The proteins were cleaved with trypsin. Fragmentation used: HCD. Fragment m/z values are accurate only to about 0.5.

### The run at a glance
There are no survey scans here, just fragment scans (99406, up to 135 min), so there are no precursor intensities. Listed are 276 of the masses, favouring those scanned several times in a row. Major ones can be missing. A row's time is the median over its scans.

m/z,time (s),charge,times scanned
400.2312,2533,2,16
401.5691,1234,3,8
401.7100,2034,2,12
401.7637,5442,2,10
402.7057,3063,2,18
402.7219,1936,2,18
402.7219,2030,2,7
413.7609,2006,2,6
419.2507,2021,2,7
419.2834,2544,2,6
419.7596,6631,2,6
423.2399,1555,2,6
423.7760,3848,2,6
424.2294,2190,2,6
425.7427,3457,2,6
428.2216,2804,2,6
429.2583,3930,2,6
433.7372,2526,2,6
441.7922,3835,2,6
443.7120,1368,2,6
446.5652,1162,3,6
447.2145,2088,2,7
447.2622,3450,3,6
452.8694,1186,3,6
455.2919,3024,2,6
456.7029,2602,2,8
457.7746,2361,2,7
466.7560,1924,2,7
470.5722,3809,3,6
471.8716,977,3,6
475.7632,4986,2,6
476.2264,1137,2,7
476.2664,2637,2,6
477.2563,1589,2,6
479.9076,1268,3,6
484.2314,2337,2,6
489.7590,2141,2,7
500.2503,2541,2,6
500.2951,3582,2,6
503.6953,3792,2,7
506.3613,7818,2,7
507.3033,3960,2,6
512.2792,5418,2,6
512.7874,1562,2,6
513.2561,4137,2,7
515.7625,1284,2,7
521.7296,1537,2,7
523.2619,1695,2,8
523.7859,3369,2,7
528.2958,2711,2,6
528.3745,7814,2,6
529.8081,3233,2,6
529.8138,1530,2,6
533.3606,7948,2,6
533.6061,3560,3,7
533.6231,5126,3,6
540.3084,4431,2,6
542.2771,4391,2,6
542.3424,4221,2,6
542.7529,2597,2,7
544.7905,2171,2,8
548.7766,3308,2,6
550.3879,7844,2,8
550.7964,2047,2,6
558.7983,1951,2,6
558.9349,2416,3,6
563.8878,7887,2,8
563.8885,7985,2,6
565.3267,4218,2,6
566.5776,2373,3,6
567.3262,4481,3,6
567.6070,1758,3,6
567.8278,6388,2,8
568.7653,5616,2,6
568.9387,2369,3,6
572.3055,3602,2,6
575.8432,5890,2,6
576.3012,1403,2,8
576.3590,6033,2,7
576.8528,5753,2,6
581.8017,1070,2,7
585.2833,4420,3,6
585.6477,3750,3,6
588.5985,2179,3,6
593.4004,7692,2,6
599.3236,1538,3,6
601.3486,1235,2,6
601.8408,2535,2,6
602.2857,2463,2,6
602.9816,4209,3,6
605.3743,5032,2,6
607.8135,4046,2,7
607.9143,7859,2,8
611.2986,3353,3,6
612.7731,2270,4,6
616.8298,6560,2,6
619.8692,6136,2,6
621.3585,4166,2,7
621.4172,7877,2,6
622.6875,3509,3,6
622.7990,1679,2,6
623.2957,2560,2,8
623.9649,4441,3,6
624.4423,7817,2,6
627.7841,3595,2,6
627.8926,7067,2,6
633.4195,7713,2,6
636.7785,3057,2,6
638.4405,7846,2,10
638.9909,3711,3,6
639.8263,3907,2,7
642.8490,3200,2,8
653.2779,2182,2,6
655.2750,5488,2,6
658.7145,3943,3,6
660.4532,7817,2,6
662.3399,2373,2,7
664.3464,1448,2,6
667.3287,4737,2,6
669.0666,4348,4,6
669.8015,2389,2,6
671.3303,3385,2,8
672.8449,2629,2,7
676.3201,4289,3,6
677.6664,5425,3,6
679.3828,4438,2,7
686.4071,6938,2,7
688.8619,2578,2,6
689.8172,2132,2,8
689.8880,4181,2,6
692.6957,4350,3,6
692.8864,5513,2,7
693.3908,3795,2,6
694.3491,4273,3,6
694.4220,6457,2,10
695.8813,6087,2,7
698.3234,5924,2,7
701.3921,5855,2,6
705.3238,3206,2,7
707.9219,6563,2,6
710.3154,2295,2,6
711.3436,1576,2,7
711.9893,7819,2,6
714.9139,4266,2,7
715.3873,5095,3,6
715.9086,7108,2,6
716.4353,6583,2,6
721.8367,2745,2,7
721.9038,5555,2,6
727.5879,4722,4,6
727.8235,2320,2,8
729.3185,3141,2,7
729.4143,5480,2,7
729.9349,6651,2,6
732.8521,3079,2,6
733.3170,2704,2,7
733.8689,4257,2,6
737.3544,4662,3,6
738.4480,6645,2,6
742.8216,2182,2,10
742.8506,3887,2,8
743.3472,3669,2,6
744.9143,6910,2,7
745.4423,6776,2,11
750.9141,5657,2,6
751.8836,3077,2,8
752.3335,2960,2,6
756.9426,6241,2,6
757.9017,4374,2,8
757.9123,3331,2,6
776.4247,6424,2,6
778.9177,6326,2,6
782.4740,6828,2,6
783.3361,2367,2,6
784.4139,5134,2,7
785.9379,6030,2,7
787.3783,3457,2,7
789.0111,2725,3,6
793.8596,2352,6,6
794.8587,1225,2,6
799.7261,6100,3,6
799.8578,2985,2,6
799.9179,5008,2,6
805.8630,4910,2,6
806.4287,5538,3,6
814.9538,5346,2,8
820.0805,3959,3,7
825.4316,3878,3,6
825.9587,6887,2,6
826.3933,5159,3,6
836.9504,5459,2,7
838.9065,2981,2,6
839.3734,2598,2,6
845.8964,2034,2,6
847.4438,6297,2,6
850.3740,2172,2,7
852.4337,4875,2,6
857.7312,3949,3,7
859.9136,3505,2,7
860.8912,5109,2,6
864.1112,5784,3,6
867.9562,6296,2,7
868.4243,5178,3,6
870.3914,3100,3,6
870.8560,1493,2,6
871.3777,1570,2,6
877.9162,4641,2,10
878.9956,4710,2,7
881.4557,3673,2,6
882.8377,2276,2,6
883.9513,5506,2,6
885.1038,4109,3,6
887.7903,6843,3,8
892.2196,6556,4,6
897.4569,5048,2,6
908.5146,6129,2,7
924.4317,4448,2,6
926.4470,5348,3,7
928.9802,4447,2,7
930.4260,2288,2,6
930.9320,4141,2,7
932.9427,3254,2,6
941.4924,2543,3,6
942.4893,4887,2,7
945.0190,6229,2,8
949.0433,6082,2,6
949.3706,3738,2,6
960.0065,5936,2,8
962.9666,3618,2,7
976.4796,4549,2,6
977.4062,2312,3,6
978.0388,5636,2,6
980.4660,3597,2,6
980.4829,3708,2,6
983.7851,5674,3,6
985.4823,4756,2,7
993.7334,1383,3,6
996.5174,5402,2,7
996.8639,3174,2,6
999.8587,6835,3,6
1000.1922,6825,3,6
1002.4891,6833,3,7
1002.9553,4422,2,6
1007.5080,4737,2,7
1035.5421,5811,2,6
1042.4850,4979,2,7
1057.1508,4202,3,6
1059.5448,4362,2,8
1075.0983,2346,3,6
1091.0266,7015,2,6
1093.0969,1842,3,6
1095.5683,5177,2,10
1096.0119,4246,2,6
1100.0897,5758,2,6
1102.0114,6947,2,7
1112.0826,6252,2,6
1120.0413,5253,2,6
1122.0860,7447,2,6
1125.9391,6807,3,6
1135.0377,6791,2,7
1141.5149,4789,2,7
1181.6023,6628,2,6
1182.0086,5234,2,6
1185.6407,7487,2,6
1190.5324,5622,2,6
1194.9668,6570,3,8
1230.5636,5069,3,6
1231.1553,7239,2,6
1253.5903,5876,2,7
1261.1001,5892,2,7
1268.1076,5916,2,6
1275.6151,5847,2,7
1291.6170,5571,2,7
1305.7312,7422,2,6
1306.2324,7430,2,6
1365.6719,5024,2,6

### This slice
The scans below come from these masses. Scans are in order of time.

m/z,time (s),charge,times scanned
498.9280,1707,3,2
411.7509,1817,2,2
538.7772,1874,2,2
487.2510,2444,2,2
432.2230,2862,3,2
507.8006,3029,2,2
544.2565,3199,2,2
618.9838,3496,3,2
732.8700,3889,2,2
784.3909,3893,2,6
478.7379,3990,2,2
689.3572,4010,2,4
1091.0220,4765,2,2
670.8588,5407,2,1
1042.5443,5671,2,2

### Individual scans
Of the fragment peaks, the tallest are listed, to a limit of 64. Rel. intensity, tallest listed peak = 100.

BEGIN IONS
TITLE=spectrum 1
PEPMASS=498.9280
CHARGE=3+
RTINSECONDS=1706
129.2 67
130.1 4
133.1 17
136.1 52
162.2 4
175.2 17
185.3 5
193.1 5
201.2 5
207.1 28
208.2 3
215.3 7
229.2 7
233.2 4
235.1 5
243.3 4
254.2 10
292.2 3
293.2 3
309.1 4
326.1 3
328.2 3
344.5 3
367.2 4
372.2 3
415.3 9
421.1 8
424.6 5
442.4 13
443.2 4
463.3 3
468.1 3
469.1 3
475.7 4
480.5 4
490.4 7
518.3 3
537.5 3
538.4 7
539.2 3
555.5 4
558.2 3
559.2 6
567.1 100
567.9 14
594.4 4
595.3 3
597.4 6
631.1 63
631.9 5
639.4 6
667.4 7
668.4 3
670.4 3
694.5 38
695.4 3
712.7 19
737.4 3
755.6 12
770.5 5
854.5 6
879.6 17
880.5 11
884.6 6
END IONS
Likeliest peptide: AYKPRPDETYVR
Confidence: firm
Annotated peaks:
| m/z | ion |
|---|---|
| 175.2 | y1 |
| 538.4 | y4 |
| 667.4 | y5 |
| 879.6 | y7 |
| 518.3 | y8²⁺ |
| 567.1 | y9²⁺ |
| 631.1 | y10²⁺ |
| 421.1 | y10³⁺ |
| 712.7 | y11²⁺ |
| 235.1 | b2 |
| 442.4 | b4-H2O |
| 207.1 | a2 |
| 136.1 | imm Y |
| 539.2 | y4 13C |
| 668.4 | y5 13C |
| 880.5 | y7 13C |

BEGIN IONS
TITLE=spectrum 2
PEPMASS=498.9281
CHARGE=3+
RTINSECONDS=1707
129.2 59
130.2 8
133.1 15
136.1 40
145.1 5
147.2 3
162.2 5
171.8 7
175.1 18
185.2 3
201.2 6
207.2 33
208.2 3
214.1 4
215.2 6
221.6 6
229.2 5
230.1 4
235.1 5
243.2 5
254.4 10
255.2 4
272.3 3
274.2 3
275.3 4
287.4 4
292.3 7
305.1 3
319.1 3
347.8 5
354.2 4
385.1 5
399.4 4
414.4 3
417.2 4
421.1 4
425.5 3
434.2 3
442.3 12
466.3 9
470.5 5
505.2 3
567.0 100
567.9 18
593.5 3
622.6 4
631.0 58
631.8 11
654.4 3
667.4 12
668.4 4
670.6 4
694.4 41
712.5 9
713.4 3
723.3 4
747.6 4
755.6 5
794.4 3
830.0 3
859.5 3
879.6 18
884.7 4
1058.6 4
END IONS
The same precursor as scan 1 and at about the same time. Shared peaks include scan 1's b2, y1, y5, y7, y9²⁺, y10²⁺ and y11²⁺.
Likeliest peptide: AYKPRPDETYVR
Confidence: firm
Annotated peaks:
| m/z | ion |
|---|---|
| 175.1 | y1 |
| 274.2 | y2 |
| 667.4 | y5 |
| 879.6 | y7 |
| 567.0 | y9²⁺ |
| 631.0 | y10²⁺ |
| 712.5 | y11²⁺ |
| 235.1 | b2 |
| 1058.6 | b9 |
| 442.3 | b4-H2O |
| 207.2 | a2 |
| 136.1 | imm Y |
| 668.4 | y5 13C |

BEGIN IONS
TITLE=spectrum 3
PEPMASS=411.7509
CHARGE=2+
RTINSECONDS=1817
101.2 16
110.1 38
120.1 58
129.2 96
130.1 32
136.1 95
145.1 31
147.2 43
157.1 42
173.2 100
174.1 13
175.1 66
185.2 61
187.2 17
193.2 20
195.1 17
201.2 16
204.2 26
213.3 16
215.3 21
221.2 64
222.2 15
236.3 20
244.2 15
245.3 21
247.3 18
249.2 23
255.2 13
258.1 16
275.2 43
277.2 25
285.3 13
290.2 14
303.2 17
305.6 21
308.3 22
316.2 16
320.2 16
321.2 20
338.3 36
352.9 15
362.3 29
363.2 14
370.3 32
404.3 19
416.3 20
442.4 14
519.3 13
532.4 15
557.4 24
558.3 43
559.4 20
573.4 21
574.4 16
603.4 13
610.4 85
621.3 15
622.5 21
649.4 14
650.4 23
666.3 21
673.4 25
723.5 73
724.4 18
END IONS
Likeliest peptide: VGILQHR
Confidence: tentative
Annotated peaks:
| m/z | ion |
|---|---|
| 175.1 | y1 |
| 666.3 | y5 |
| 723.5 | y6 |
| 362.3 | y6²⁺ |
| 157.1 | b2 |
| 129.2 | a2 |
| 110.1 | imm H |
| 724.4 | y6 13C |

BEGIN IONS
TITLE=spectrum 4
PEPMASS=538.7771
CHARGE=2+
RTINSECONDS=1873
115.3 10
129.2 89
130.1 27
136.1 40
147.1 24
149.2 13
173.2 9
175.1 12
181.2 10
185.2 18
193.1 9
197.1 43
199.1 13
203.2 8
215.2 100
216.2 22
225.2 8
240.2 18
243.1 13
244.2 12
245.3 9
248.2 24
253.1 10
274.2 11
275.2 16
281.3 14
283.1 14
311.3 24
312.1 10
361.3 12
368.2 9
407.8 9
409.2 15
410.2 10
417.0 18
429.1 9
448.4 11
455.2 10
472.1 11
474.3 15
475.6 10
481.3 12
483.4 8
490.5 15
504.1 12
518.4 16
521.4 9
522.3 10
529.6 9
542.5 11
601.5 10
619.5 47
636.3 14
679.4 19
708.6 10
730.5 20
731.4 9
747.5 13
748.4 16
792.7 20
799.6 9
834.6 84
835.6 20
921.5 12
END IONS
Likeliest peptide: EISQEEITK
Confidence: firm
Annotated peaks:
| m/z | ion |
|---|---|
| 147.1 | y1 |
| 248.2 | y2 |
| 361.3 | y3 |
| 490.5 | y4 |
| 619.5 | y5 |
| 747.5 | y6 |
| 834.6 | y7 |
| 243.1 | b2 |
| 129.2 | y1-H2O |
| 730.5 | y6-NH3 |
| 225.2 | b2-H2O |
| 215.2 | a2 |
| 731.4 | y6-NH3 13C |
| 835.6 | y7 13C |

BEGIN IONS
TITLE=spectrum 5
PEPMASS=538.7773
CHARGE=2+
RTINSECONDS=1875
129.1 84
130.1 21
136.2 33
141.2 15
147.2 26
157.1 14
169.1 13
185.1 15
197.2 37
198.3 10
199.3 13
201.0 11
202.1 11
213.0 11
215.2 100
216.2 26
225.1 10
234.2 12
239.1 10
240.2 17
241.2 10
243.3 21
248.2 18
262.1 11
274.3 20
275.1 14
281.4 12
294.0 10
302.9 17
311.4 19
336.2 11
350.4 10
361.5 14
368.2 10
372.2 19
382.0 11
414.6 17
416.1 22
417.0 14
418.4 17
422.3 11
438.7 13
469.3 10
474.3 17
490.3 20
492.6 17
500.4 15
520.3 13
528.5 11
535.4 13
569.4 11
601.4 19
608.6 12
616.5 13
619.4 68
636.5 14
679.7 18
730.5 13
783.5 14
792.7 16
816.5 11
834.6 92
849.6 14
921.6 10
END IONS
Same precursor as scan 4 and at about the same time. Recurring here: that scan's b2, y1, y2, y4, y5 and y7.
Likeliest peptide: EISQEEITK
Confidence: firm
Annotated peaks:
| m/z | ion |
|---|---|
| 147.2 | y1 |
| 248.2 | y2 |
| 490.3 | y4 |
| 619.4 | y5 |
| 834.6 | y7 |
| 474.3 | y8²⁺ |
| 243.3 | b2 |
| 129.1 | y1-H2O |
| 601.4 | y5-H2O |
| 730.5 | y6-NH3 |
| 816.5 | y7-H2O |
| 225.1 | b2-H2O |
| 215.2 | a2 |

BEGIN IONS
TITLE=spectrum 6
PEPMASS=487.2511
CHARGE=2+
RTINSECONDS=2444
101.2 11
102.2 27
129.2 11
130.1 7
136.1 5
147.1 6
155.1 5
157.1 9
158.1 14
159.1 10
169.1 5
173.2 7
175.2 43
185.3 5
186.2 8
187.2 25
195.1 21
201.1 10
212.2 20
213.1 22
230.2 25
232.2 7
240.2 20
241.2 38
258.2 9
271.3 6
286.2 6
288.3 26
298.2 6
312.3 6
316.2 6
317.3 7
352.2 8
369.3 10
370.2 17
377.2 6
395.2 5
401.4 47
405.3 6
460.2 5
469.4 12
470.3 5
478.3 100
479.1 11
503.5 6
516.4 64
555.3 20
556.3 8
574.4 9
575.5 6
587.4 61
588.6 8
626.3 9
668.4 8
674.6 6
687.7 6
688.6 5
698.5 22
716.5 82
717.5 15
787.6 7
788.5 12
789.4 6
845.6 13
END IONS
Likeliest peptide: QEEADLLR
Confidence: firm
Annotated peaks:
| m/z | ion |
|---|---|
| 175.2 | y1 |
| 288.3 | y2 |
| 401.4 | y3 |
| 516.4 | y4 |
| 587.4 | y5 |
| 716.5 | y6 |
| 845.6 | y7 |
| 258.2 | b2 |
| 157.1 | y1-H2O |
| 158.1 | y1-NH3 |
| 271.3 | y2-NH3 |
| 698.5 | y6-H2O |
| 240.2 | b2-H2O |
| 241.2 | b2-NH3 |
| 369.3 | b3-H2O |
| 370.2 | b3-NH3 |
| 555.3 | b5-H2O |
| 668.4 | b6-H2O |
| 101.2 | a1 |
| 230.2 | a2 |
| 478.3 | prec-H2O²⁺ |
| 588.6 | y5 13C |
| 717.5 | y6 13C |

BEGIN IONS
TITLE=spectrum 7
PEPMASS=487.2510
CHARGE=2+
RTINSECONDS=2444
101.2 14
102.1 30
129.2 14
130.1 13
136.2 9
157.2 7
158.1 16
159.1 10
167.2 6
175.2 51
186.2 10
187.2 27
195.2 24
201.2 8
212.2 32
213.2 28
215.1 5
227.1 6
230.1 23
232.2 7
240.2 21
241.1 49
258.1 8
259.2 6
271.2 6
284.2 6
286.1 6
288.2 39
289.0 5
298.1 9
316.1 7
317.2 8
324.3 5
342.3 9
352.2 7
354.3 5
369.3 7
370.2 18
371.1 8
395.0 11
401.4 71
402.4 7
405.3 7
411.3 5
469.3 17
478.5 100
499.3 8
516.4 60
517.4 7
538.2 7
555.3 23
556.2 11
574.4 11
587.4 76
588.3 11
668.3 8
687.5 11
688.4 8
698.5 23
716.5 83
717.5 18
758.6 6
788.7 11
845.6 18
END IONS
The same precursor as scan 6 and at about the same time. The peaks in common include scan 6's b2, y1, y2, y3, y4, y5, y6 and y7.
Likeliest peptide: QEEADLLR
Confidence: firm
Annotated peaks:
| m/z | ion |
|---|---|
| 175.2 | y1 |
| 288.2 | y2 |
| 401.4 | y3 |
| 516.4 | y4 |
| 587.4 | y5 |
| 716.5 | y6 |
| 845.6 | y7 |
| 258.1 | b2 |
| 157.2 | y1-H2O |
| 158.1 | y1-NH3 |
| 271.2 | y2-NH3 |
| 240.2 | b2-H2O |
| 241.1 | b2-NH3 |
| 369.3 | b3-H2O |
| 370.2 | b3-NH3 |
| 555.3 | b5-H2O |
| 668.3 | b6-H2O |
| 101.2 | a1 |
| 230.1 | a2 |
| 478.5 | prec-H2O²⁺ |
| 402.4 | y3 13C |
| 517.4 | y4 13C |
| 556.2 | b5-H2O 13C |
| 588.3 | y5 13C |
| 717.5 | y6 13C |

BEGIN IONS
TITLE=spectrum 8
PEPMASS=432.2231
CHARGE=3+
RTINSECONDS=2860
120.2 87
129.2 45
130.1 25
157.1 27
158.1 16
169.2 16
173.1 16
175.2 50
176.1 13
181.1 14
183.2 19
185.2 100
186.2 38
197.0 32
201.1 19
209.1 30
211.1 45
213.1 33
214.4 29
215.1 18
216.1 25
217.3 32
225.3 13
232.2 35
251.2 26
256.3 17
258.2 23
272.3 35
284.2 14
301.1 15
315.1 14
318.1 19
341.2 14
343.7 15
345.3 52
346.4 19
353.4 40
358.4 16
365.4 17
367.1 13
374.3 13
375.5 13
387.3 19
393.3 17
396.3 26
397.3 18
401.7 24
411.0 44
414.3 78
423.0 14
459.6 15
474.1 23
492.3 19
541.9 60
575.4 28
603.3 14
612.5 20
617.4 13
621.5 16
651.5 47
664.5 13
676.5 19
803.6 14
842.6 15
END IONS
Likeliest peptide: not identified

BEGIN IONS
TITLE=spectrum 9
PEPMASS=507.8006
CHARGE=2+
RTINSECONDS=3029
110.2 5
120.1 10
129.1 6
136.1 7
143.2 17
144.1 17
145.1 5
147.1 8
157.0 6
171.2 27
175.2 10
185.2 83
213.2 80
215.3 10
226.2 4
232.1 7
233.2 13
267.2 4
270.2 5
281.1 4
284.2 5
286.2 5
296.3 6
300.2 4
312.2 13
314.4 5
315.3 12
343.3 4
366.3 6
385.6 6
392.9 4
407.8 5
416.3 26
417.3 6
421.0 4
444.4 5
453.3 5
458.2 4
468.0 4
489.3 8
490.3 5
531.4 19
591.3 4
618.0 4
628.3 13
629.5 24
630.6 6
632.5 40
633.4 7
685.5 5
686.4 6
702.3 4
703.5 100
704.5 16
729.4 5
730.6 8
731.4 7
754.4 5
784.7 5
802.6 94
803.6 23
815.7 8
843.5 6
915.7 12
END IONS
Likeliest peptide: VLVATDIAGR
Confidence: firm
Annotated peaks:
| m/z | ion |
|---|---|
| 175.2 | y1 |
| 232.1 | y2 |
| 416.3 | y4 |
| 531.4 | y5 |
| 632.5 | y6 |
| 703.5 | y7 |
| 802.6 | y8 |
| 915.7 | y9 |
| 213.2 | b2 |
| 312.2 | b3 |
| 215.3 | y2-NH3 |
| 685.5 | y7-H2O |
| 686.4 | y7-NH3 |
| 185.2 | a2 |
| 417.3 | y4 13C |
| 633.4 | y6 13C |
| 704.5 | y7 13C |
| 803.6 | y8 13C |

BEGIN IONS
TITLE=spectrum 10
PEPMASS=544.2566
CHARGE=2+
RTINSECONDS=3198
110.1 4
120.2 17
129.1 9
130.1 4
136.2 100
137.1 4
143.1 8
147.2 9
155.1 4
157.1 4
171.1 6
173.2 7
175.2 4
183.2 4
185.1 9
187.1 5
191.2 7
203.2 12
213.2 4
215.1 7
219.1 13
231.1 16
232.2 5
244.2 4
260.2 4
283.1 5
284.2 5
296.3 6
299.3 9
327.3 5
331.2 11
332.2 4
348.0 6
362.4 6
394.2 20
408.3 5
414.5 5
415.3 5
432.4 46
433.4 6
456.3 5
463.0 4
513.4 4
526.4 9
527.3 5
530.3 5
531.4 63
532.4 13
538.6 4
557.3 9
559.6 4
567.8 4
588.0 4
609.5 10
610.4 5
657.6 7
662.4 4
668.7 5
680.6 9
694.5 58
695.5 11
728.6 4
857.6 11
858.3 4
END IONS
Likeliest peptide: DDYYVTVGR
Confidence: firm
Annotated peaks:
| m/z | ion |
|---|---|
| 175.2 | y1 |
| 232.2 | y2 |
| 331.2 | y3 |
| 432.4 | y4 |
| 531.4 | y5 |
| 694.5 | y6 |
| 857.6 | y7 |
| 231.1 | b2 |
| 394.2 | b3 |
| 557.3 | b4 |
| 215.1 | y2-NH3 |
| 513.4 | y5-H2O |
| 213.2 | b2-H2O |
| 203.2 | a2 |
| 136.2 | imm Y |
| 433.4 | y4 13C |
| 532.4 | y5 13C |
| 695.5 | y6 13C |

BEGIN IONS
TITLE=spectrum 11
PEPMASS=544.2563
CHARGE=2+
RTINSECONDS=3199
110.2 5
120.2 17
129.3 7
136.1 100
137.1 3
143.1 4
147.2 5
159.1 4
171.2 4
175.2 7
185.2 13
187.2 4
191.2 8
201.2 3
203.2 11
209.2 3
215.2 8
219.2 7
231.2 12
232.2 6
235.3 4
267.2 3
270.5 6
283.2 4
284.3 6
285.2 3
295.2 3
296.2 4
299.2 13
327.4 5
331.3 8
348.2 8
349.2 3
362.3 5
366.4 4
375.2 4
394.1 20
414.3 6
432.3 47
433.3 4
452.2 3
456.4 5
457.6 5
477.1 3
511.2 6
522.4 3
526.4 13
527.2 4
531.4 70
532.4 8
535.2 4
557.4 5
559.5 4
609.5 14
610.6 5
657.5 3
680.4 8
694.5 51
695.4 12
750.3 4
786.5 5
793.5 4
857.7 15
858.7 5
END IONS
Same precursor as scan 10 and at about the same time. Recurring here: that scan's b4, y1, y2, y3, y4, y5, y6 and y7.
Likeliest peptide: DDYYVTVGR
Confidence: firm
Annotated peaks:
| m/z | ion |
|---|---|
| 175.2 | y1 |
| 232.2 | y2 |
| 331.3 | y3 |
| 432.3 | y4 |
| 531.4 | y5 |
| 694.5 | y6 |
| 857.7 | y7 |
| 231.2 | b2 |
| 394.1 | b3 |
| 557.4 | b4 |
| 215.2 | y2-NH3 |
| 414.3 | y4-H2O |
| 203.2 | a2 |
| 136.1 | imm Y |
| 433.3 | y4 13C |
| 532.4 | y5 13C |
| 695.4 | y6 13C |
| 858.7 | y7 13C |

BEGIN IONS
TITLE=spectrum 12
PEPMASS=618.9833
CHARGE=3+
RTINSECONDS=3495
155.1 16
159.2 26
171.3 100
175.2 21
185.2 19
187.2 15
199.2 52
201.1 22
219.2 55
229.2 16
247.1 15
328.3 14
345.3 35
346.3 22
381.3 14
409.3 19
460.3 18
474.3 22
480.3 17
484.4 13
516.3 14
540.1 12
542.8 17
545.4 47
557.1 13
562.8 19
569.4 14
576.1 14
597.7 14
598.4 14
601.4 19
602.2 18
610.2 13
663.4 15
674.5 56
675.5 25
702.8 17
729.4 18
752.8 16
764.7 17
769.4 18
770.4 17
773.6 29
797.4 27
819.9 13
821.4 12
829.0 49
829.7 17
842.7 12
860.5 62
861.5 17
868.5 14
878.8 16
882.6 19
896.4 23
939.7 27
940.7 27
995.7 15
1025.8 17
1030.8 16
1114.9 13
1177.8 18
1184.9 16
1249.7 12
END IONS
Likeliest peptide: VVEAAHAM[Oxidation]GISVEAELGR
Confidence: firm
Annotated peaks:
| m/z | ion |
|---|---|
| 175.2 | y1 |
| 345.3 | y3 |
| 474.3 | y4 |
| 545.4 | y5 |
| 674.5 | y6 |
| 773.6 | y7 |
| 860.5 | y8 |
| 1030.8 | y10 |
| 1177.8 | y11 |
| 764.7 | y15²⁺ |
| 829.0 | y16²⁺ |
| 878.8 | y17²⁺ |
| 199.2 | b2 |
| 328.3 | b3 |
| 882.6 | b9 |
| 995.7 | b10 |
| 381.3 | b4-H2O |
| 171.3 | a2 |
| 675.5 | y6 13C |
| 861.5 | y8 13C |

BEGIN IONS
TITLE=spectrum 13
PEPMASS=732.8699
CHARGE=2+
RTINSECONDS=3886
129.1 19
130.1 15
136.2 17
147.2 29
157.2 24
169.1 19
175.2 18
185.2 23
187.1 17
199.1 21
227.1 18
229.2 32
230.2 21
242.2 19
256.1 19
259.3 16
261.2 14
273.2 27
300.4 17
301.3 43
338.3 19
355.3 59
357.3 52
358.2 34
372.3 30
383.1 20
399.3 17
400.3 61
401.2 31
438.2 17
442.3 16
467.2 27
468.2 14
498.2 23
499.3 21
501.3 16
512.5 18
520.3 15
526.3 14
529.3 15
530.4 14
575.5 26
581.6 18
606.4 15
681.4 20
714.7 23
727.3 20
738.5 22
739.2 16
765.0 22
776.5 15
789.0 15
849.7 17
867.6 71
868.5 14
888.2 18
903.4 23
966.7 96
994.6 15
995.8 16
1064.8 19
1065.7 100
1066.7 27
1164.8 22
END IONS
Likeliest peptide: GGDAVVVEGTLEYR
Confidence: firm
Annotated peaks:
| m/z | ion |
|---|---|
| 175.2 | y1 |
| 338.3 | y2 |
| 467.2 | y3 |
| 681.4 | y5 |
| 738.5 | y6 |
| 867.6 | y7 |
| 966.7 | y8 |
| 1065.7 | y9 |
| 1164.8 | y10 |
| 230.2 | b3 |
| 301.3 | b4 |
| 400.3 | b5 |
| 157.2 | y1-H2O |
| 273.2 | a4 |
| 372.3 | a5 |
| 136.2 | imm Y |
| 868.5 | y7 13C |
| 1066.7 | y9 13C |

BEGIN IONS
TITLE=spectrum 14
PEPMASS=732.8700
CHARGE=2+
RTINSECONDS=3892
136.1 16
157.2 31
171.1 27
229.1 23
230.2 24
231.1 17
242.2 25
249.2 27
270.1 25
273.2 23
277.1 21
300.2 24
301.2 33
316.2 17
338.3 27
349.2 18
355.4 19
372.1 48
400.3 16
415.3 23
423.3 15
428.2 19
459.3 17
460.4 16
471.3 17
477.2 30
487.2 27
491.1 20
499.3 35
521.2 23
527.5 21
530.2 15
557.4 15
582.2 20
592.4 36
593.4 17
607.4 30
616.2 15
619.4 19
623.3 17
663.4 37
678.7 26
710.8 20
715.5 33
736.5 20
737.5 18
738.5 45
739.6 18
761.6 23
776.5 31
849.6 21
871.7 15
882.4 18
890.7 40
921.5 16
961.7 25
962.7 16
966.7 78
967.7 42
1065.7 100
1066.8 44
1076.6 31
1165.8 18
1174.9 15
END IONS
The same precursor as scan 13 and at about the same time. Shared peaks include that scan's b3, b4, b5, y2, y6, y8 and y9.
Likeliest peptide: GGDAVVVEGTLEYR
Confidence: good
Annotated peaks:
| m/z | ion |
|---|---|
| 338.3 | y2 |
| 738.5 | y6 |
| 966.7 | y8 |
| 1065.7 | y9 |
| 230.2 | b3 |
| 301.2 | b4 |
| 400.3 | b5 |
| 499.3 | b6 |
| 157.2 | y1-H2O |
| 273.2 | a4 |
| 471.3 | a6 |
| 136.1 | imm Y |
| 739.6 | y6 13C |
| 967.7 | y8 13C |
| 1066.8 | y9 13C |

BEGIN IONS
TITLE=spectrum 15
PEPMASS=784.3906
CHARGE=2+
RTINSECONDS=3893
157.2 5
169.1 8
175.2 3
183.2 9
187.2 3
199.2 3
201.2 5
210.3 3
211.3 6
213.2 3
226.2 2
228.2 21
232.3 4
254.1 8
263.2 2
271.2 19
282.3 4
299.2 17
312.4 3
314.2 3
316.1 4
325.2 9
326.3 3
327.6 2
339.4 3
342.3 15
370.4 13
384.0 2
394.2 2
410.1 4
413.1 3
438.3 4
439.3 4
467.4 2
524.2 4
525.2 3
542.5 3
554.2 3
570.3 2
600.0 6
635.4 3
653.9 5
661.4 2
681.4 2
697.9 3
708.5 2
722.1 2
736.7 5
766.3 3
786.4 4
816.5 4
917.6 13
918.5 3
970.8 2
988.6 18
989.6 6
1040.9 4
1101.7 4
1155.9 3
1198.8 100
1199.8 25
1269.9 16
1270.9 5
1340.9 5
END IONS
Likeliest peptide: GVAAAPLATYEYEGR
Confidence: firm
Annotated peaks:
| m/z | ion |
|---|---|
| 175.2 | y1 |
| 232.3 | y2 |
| 816.5 | y6 |
| 917.6 | y7 |
| 988.6 | y8 |
| 1101.7 | y9 |
| 1198.8 | y10 |
| 600.0 | y10²⁺ |
| 1269.9 | y11 |
| 1340.9 | y12 |
| 228.2 | b3 |
| 299.2 | b4 |
| 370.4 | b5 |
| 467.4 | b6 |
| 210.3 | b3-H2O |
| 271.2 | a4 |
| 342.3 | a5 |
| 439.3 | a6 |
| 918.5 | y7 13C |
| 989.6 | y8 13C |
| 1199.8 | y10 13C |
| 1270.9 | y11 13C |

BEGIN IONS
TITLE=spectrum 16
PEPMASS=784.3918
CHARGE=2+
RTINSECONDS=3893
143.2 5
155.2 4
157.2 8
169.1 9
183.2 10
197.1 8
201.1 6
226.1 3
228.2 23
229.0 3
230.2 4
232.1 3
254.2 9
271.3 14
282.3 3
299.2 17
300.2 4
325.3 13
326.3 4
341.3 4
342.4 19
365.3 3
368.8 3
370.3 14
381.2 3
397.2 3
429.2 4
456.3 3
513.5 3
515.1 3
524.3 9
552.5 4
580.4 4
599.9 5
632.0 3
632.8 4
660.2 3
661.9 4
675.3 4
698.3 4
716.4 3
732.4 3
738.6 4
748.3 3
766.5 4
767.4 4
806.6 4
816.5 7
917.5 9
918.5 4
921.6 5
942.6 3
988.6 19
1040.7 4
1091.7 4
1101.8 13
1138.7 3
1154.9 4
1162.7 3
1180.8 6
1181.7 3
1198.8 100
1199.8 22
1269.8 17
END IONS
Same precursor as scan 15 and at about the same time. Shared peaks include that scan's y2, y6, y7, y8, y9, y10, y10²⁺ and y11.
Likeliest peptide: GVAAAPLATYEYEGR
Confidence: firm
Annotated peaks:
| m/z | ion |
|---|---|
| 232.1 | y2 |
| 524.3 | y4 |
| 816.5 | y6 |
| 917.5 | y7 |
| 988.6 | y8 |
| 1101.8 | y9 |
| 1198.8 | y10 |
| 599.9 | y10²⁺ |
| 1269.8 | y11 |
| 157.2 | b2 |
| 228.2 | b3 |
| 299.2 | b4 |
| 370.3 | b5 |
| 580.4 | b7 |
| 1180.8 | y10-H2O |
| 271.3 | a4 |
| 342.4 | a5 |
| 552.5 | a7 |
| 918.5 | y7 13C |
| 1199.8 | y10 13C |

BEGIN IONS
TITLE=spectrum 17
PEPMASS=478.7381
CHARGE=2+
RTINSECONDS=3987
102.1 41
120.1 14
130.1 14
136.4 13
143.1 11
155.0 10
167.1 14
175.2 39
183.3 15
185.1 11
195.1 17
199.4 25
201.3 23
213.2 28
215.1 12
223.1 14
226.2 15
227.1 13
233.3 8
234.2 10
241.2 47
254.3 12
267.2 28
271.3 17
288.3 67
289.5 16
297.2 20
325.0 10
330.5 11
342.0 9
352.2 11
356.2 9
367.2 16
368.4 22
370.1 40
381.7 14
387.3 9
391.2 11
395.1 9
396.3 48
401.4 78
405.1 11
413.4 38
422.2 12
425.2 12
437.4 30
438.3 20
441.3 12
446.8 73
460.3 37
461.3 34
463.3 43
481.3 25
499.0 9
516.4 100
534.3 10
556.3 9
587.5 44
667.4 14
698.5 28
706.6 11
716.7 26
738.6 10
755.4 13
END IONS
Compared with scan 7, this peptide measures about 17.03 Da lighter. The peaks in common include that scan's y1, y2, y3, y4 and y5. Shifted by that mass: that scan's b2 to 241.2.
Likeliest peptide: [Gln->pyro-Glu]-QEEADLLR
Confidence: firm
Annotated peaks:
| m/z | ion |
|---|---|
| 175.2 | y1 |
| 288.3 | y2 |
| 401.4 | y3 |
| 516.4 | y4 |
| 587.5 | y5 |
| 241.2 | b2 |
| 370.1 | b3 |
| 441.3 | b4 |
| 556.3 | b5 |
| 271.3 | y2-NH3 |
| 698.5 | y6-H2O |
| 223.1 | b2-H2O |
| 352.2 | b3-H2O |
| 213.2 | a2 |

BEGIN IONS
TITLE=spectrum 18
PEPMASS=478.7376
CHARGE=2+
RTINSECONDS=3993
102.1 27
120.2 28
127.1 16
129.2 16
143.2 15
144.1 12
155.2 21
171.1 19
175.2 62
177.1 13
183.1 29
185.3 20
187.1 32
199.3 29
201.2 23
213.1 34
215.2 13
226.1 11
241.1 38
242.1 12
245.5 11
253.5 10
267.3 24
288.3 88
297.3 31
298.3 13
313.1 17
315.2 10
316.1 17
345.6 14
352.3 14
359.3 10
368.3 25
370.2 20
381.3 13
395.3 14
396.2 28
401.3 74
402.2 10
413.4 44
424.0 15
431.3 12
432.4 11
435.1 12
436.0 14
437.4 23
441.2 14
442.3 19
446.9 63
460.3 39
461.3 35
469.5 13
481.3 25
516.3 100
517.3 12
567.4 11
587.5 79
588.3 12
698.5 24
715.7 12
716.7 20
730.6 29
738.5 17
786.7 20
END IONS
Same precursor as scan 17 and at about the same time. The peaks in common include that scan's b2, b3, b4, y1, y2, y3, y4 and y5.
Likeliest peptide: [Gln->pyro-Glu]-QEEADLLR
Confidence: firm
Annotated peaks:
| m/z | ion |
|---|---|
| 175.2 | y1 |
| 288.3 | y2 |
| 401.3 | y3 |
| 516.3 | y4 |
| 587.5 | y5 |
| 241.1 | b2 |
| 370.2 | b3 |
| 441.2 | b4 |
| 213.1 | a2 |
| 402.2 | y3 13C |
| 517.3 | y4 13C |
| 588.3 | y5 13C |

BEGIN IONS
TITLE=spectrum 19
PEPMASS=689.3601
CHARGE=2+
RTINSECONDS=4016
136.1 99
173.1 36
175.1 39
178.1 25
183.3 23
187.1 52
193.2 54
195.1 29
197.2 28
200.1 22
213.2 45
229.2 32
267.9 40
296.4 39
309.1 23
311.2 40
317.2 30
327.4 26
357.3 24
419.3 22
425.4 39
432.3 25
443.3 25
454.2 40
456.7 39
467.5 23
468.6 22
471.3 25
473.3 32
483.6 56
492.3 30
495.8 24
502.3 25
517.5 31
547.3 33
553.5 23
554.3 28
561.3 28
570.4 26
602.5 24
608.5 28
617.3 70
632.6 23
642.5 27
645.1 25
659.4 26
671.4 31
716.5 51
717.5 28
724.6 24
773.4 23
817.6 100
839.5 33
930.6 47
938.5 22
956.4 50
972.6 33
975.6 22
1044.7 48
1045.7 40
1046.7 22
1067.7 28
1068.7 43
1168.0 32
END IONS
Likeliest peptide: GYLNLTVANDAAR
Confidence: firm
Annotated peaks:
| m/z | ion |
|---|---|
| 175.1 | y1 |
| 317.2 | y3 |
| 432.3 | y4 |
| 617.3 | y6 |
| 716.5 | y7 |
| 817.6 | y8 |
| 930.6 | y9 |
| 1044.7 | y10 |
| 561.3 | b5 |
| 193.2 | a2 |
| 136.1 | imm Y |
| 717.5 | y7 13C |
| 1045.7 | y10 13C |

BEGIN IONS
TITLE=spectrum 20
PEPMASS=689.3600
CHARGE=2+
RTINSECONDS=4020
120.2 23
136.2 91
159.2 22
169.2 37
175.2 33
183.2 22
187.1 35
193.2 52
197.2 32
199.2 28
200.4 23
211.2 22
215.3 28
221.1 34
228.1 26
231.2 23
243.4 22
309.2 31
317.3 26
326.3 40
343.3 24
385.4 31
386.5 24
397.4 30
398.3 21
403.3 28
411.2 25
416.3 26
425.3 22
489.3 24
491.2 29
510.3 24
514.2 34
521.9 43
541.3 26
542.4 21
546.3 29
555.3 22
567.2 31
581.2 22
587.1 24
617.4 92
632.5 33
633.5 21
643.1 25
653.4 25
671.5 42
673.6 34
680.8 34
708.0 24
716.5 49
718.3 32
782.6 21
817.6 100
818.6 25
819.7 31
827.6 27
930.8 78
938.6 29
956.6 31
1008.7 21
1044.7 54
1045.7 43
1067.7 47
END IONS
Same precursor as scan 19 and at about the same time. The peaks in common include scan 19's y1, y3, y6, y7, y8, y9 and y10.
Likeliest peptide: GYLNLTVANDAAR
Confidence: firm
Annotated peaks:
| m/z | ion |
|---|---|
| 175.2 | y1 |
| 317.3 | y3 |
| 546.3 | y5 |
| 617.4 | y6 |
| 309.2 | y6²⁺ |
| 716.5 | y7 |
| 817.6 | y8 |
| 930.8 | y9 |
| 1044.7 | y10 |
| 221.1 | b2 |
| 228.1 | y2-H2O |
| 193.2 | a2 |
| 680.8 | prec-H2O²⁺ |
| 136.2 | imm Y |
| 818.6 | y8 13C |
| 1045.7 | y10 13C |

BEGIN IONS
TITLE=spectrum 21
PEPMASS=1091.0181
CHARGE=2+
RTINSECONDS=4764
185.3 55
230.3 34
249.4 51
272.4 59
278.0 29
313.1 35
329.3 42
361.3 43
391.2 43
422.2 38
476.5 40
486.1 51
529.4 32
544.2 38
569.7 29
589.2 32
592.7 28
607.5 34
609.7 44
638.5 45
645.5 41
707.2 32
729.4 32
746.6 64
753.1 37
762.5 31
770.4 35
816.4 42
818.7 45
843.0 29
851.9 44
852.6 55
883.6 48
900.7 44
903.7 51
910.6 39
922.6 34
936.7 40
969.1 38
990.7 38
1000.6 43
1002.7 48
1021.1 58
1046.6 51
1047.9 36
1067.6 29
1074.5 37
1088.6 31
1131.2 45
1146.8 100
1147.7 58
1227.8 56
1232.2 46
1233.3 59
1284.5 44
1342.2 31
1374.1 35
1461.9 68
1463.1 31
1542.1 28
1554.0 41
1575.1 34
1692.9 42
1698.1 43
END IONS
Likeliest peptide: QTTEFLTDVSDEAVTSGQPR
Confidence: good
Annotated peaks:
| m/z | ion |
|---|---|
| 272.4 | y2 |
| 544.2 | y5 |
| 645.5 | y6 |
| 1146.8 | y11 |
| 1461.9 | y14 |
| 1575.1 | y15 |
| 230.3 | b2 |
| 607.5 | b5 |
| 936.7 | b8 |
| 1147.7 | y11 13C |
| 1463.1 | y14 13C |

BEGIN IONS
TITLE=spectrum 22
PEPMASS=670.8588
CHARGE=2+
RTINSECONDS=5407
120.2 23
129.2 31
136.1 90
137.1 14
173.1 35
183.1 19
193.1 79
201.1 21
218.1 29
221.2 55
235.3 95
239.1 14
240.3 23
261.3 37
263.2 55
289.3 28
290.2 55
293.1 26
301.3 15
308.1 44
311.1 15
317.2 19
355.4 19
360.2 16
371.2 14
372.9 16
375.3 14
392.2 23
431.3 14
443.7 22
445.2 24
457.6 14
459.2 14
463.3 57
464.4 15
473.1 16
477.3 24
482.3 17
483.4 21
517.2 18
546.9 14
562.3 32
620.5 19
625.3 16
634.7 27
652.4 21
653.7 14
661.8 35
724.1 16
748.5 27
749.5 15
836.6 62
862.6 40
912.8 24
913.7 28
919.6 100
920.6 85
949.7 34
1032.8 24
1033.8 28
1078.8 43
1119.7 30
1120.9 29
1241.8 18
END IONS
Likeliest peptide: VYELSEFLVNK
Confidence: firm
Annotated peaks:
| m/z | ion |
|---|---|
| 261.3 | y2 |
| 620.5 | y5 |
| 311.1 | y5²⁺ |
| 836.6 | y7 |
| 949.7 | y8 |
| 1078.8 | y9 |
| 1241.8 | y10 |
| 263.2 | b2 |
| 392.2 | b3 |
| 129.2 | y1-H2O |
| 235.3 | a2 |
| 477.3 | a4 |
| 375.3 | y6²⁺ or b3-NH3 |
| 661.8 | prec-H2O²⁺ |
| 120.2 | imm F |
| 136.1 | imm Y |

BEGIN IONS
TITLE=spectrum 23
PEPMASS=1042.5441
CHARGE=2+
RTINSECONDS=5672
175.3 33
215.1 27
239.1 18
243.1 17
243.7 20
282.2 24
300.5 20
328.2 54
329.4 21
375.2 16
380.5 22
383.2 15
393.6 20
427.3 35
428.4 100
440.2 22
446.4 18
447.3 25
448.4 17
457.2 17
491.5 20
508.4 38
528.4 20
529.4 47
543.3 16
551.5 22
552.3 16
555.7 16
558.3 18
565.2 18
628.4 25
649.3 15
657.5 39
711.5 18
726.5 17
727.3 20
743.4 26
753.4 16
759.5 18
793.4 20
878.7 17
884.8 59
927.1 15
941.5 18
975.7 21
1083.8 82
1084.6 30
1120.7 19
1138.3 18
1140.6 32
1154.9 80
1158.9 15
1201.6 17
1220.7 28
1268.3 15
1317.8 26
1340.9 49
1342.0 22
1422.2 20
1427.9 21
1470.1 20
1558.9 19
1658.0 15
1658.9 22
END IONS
Likeliest peptide: DVLVSTEWAAQNLQTPGVR
Confidence: firm
Annotated peaks:
| m/z | ion |
|---|---|
| 175.3 | y1 |
| 428.4 | y4 |
| 529.4 | y5 |
| 657.5 | y6 |
| 884.8 | y8 |
| 1083.8 | y10 |
| 1154.9 | y11 |
| 1340.9 | y12 |
| 1470.1 | y13 |
| 1658.0 | y15 |
| 215.1 | b2 |
| 328.2 | b3 |
| 427.3 | b4 |
| 1427.9 | b13 |
| 726.5 | b7-H2O |
| 300.5 | a3 |
| 1084.6 | y10 13C |
| 1342.0 | y12 13C |

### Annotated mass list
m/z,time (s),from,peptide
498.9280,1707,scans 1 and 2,AYKPRPDETYVR
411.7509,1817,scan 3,VGILQHR (uncertain)
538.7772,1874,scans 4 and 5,EISQEEITK
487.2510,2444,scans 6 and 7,QEEADLLR
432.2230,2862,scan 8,unlabelled
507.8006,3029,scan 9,VLVATDIAGR
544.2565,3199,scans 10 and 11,DDYYVTVGR
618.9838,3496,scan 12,VVEAAHAM[Oxidation]GISVEAELGR
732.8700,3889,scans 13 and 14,GGDAVVVEGTLEYR
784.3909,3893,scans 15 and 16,GVAAAPLATYEYEGR
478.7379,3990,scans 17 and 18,[Gln->pyro-Glu]-QEEADLLR
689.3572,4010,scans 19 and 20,GYLNLTVANDAAR
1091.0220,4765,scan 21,QTTEFLTDVSDEAVTSGQPR
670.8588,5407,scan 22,VYELSEFLVNK
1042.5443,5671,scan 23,DVLVSTEWAAQNLQTPGVR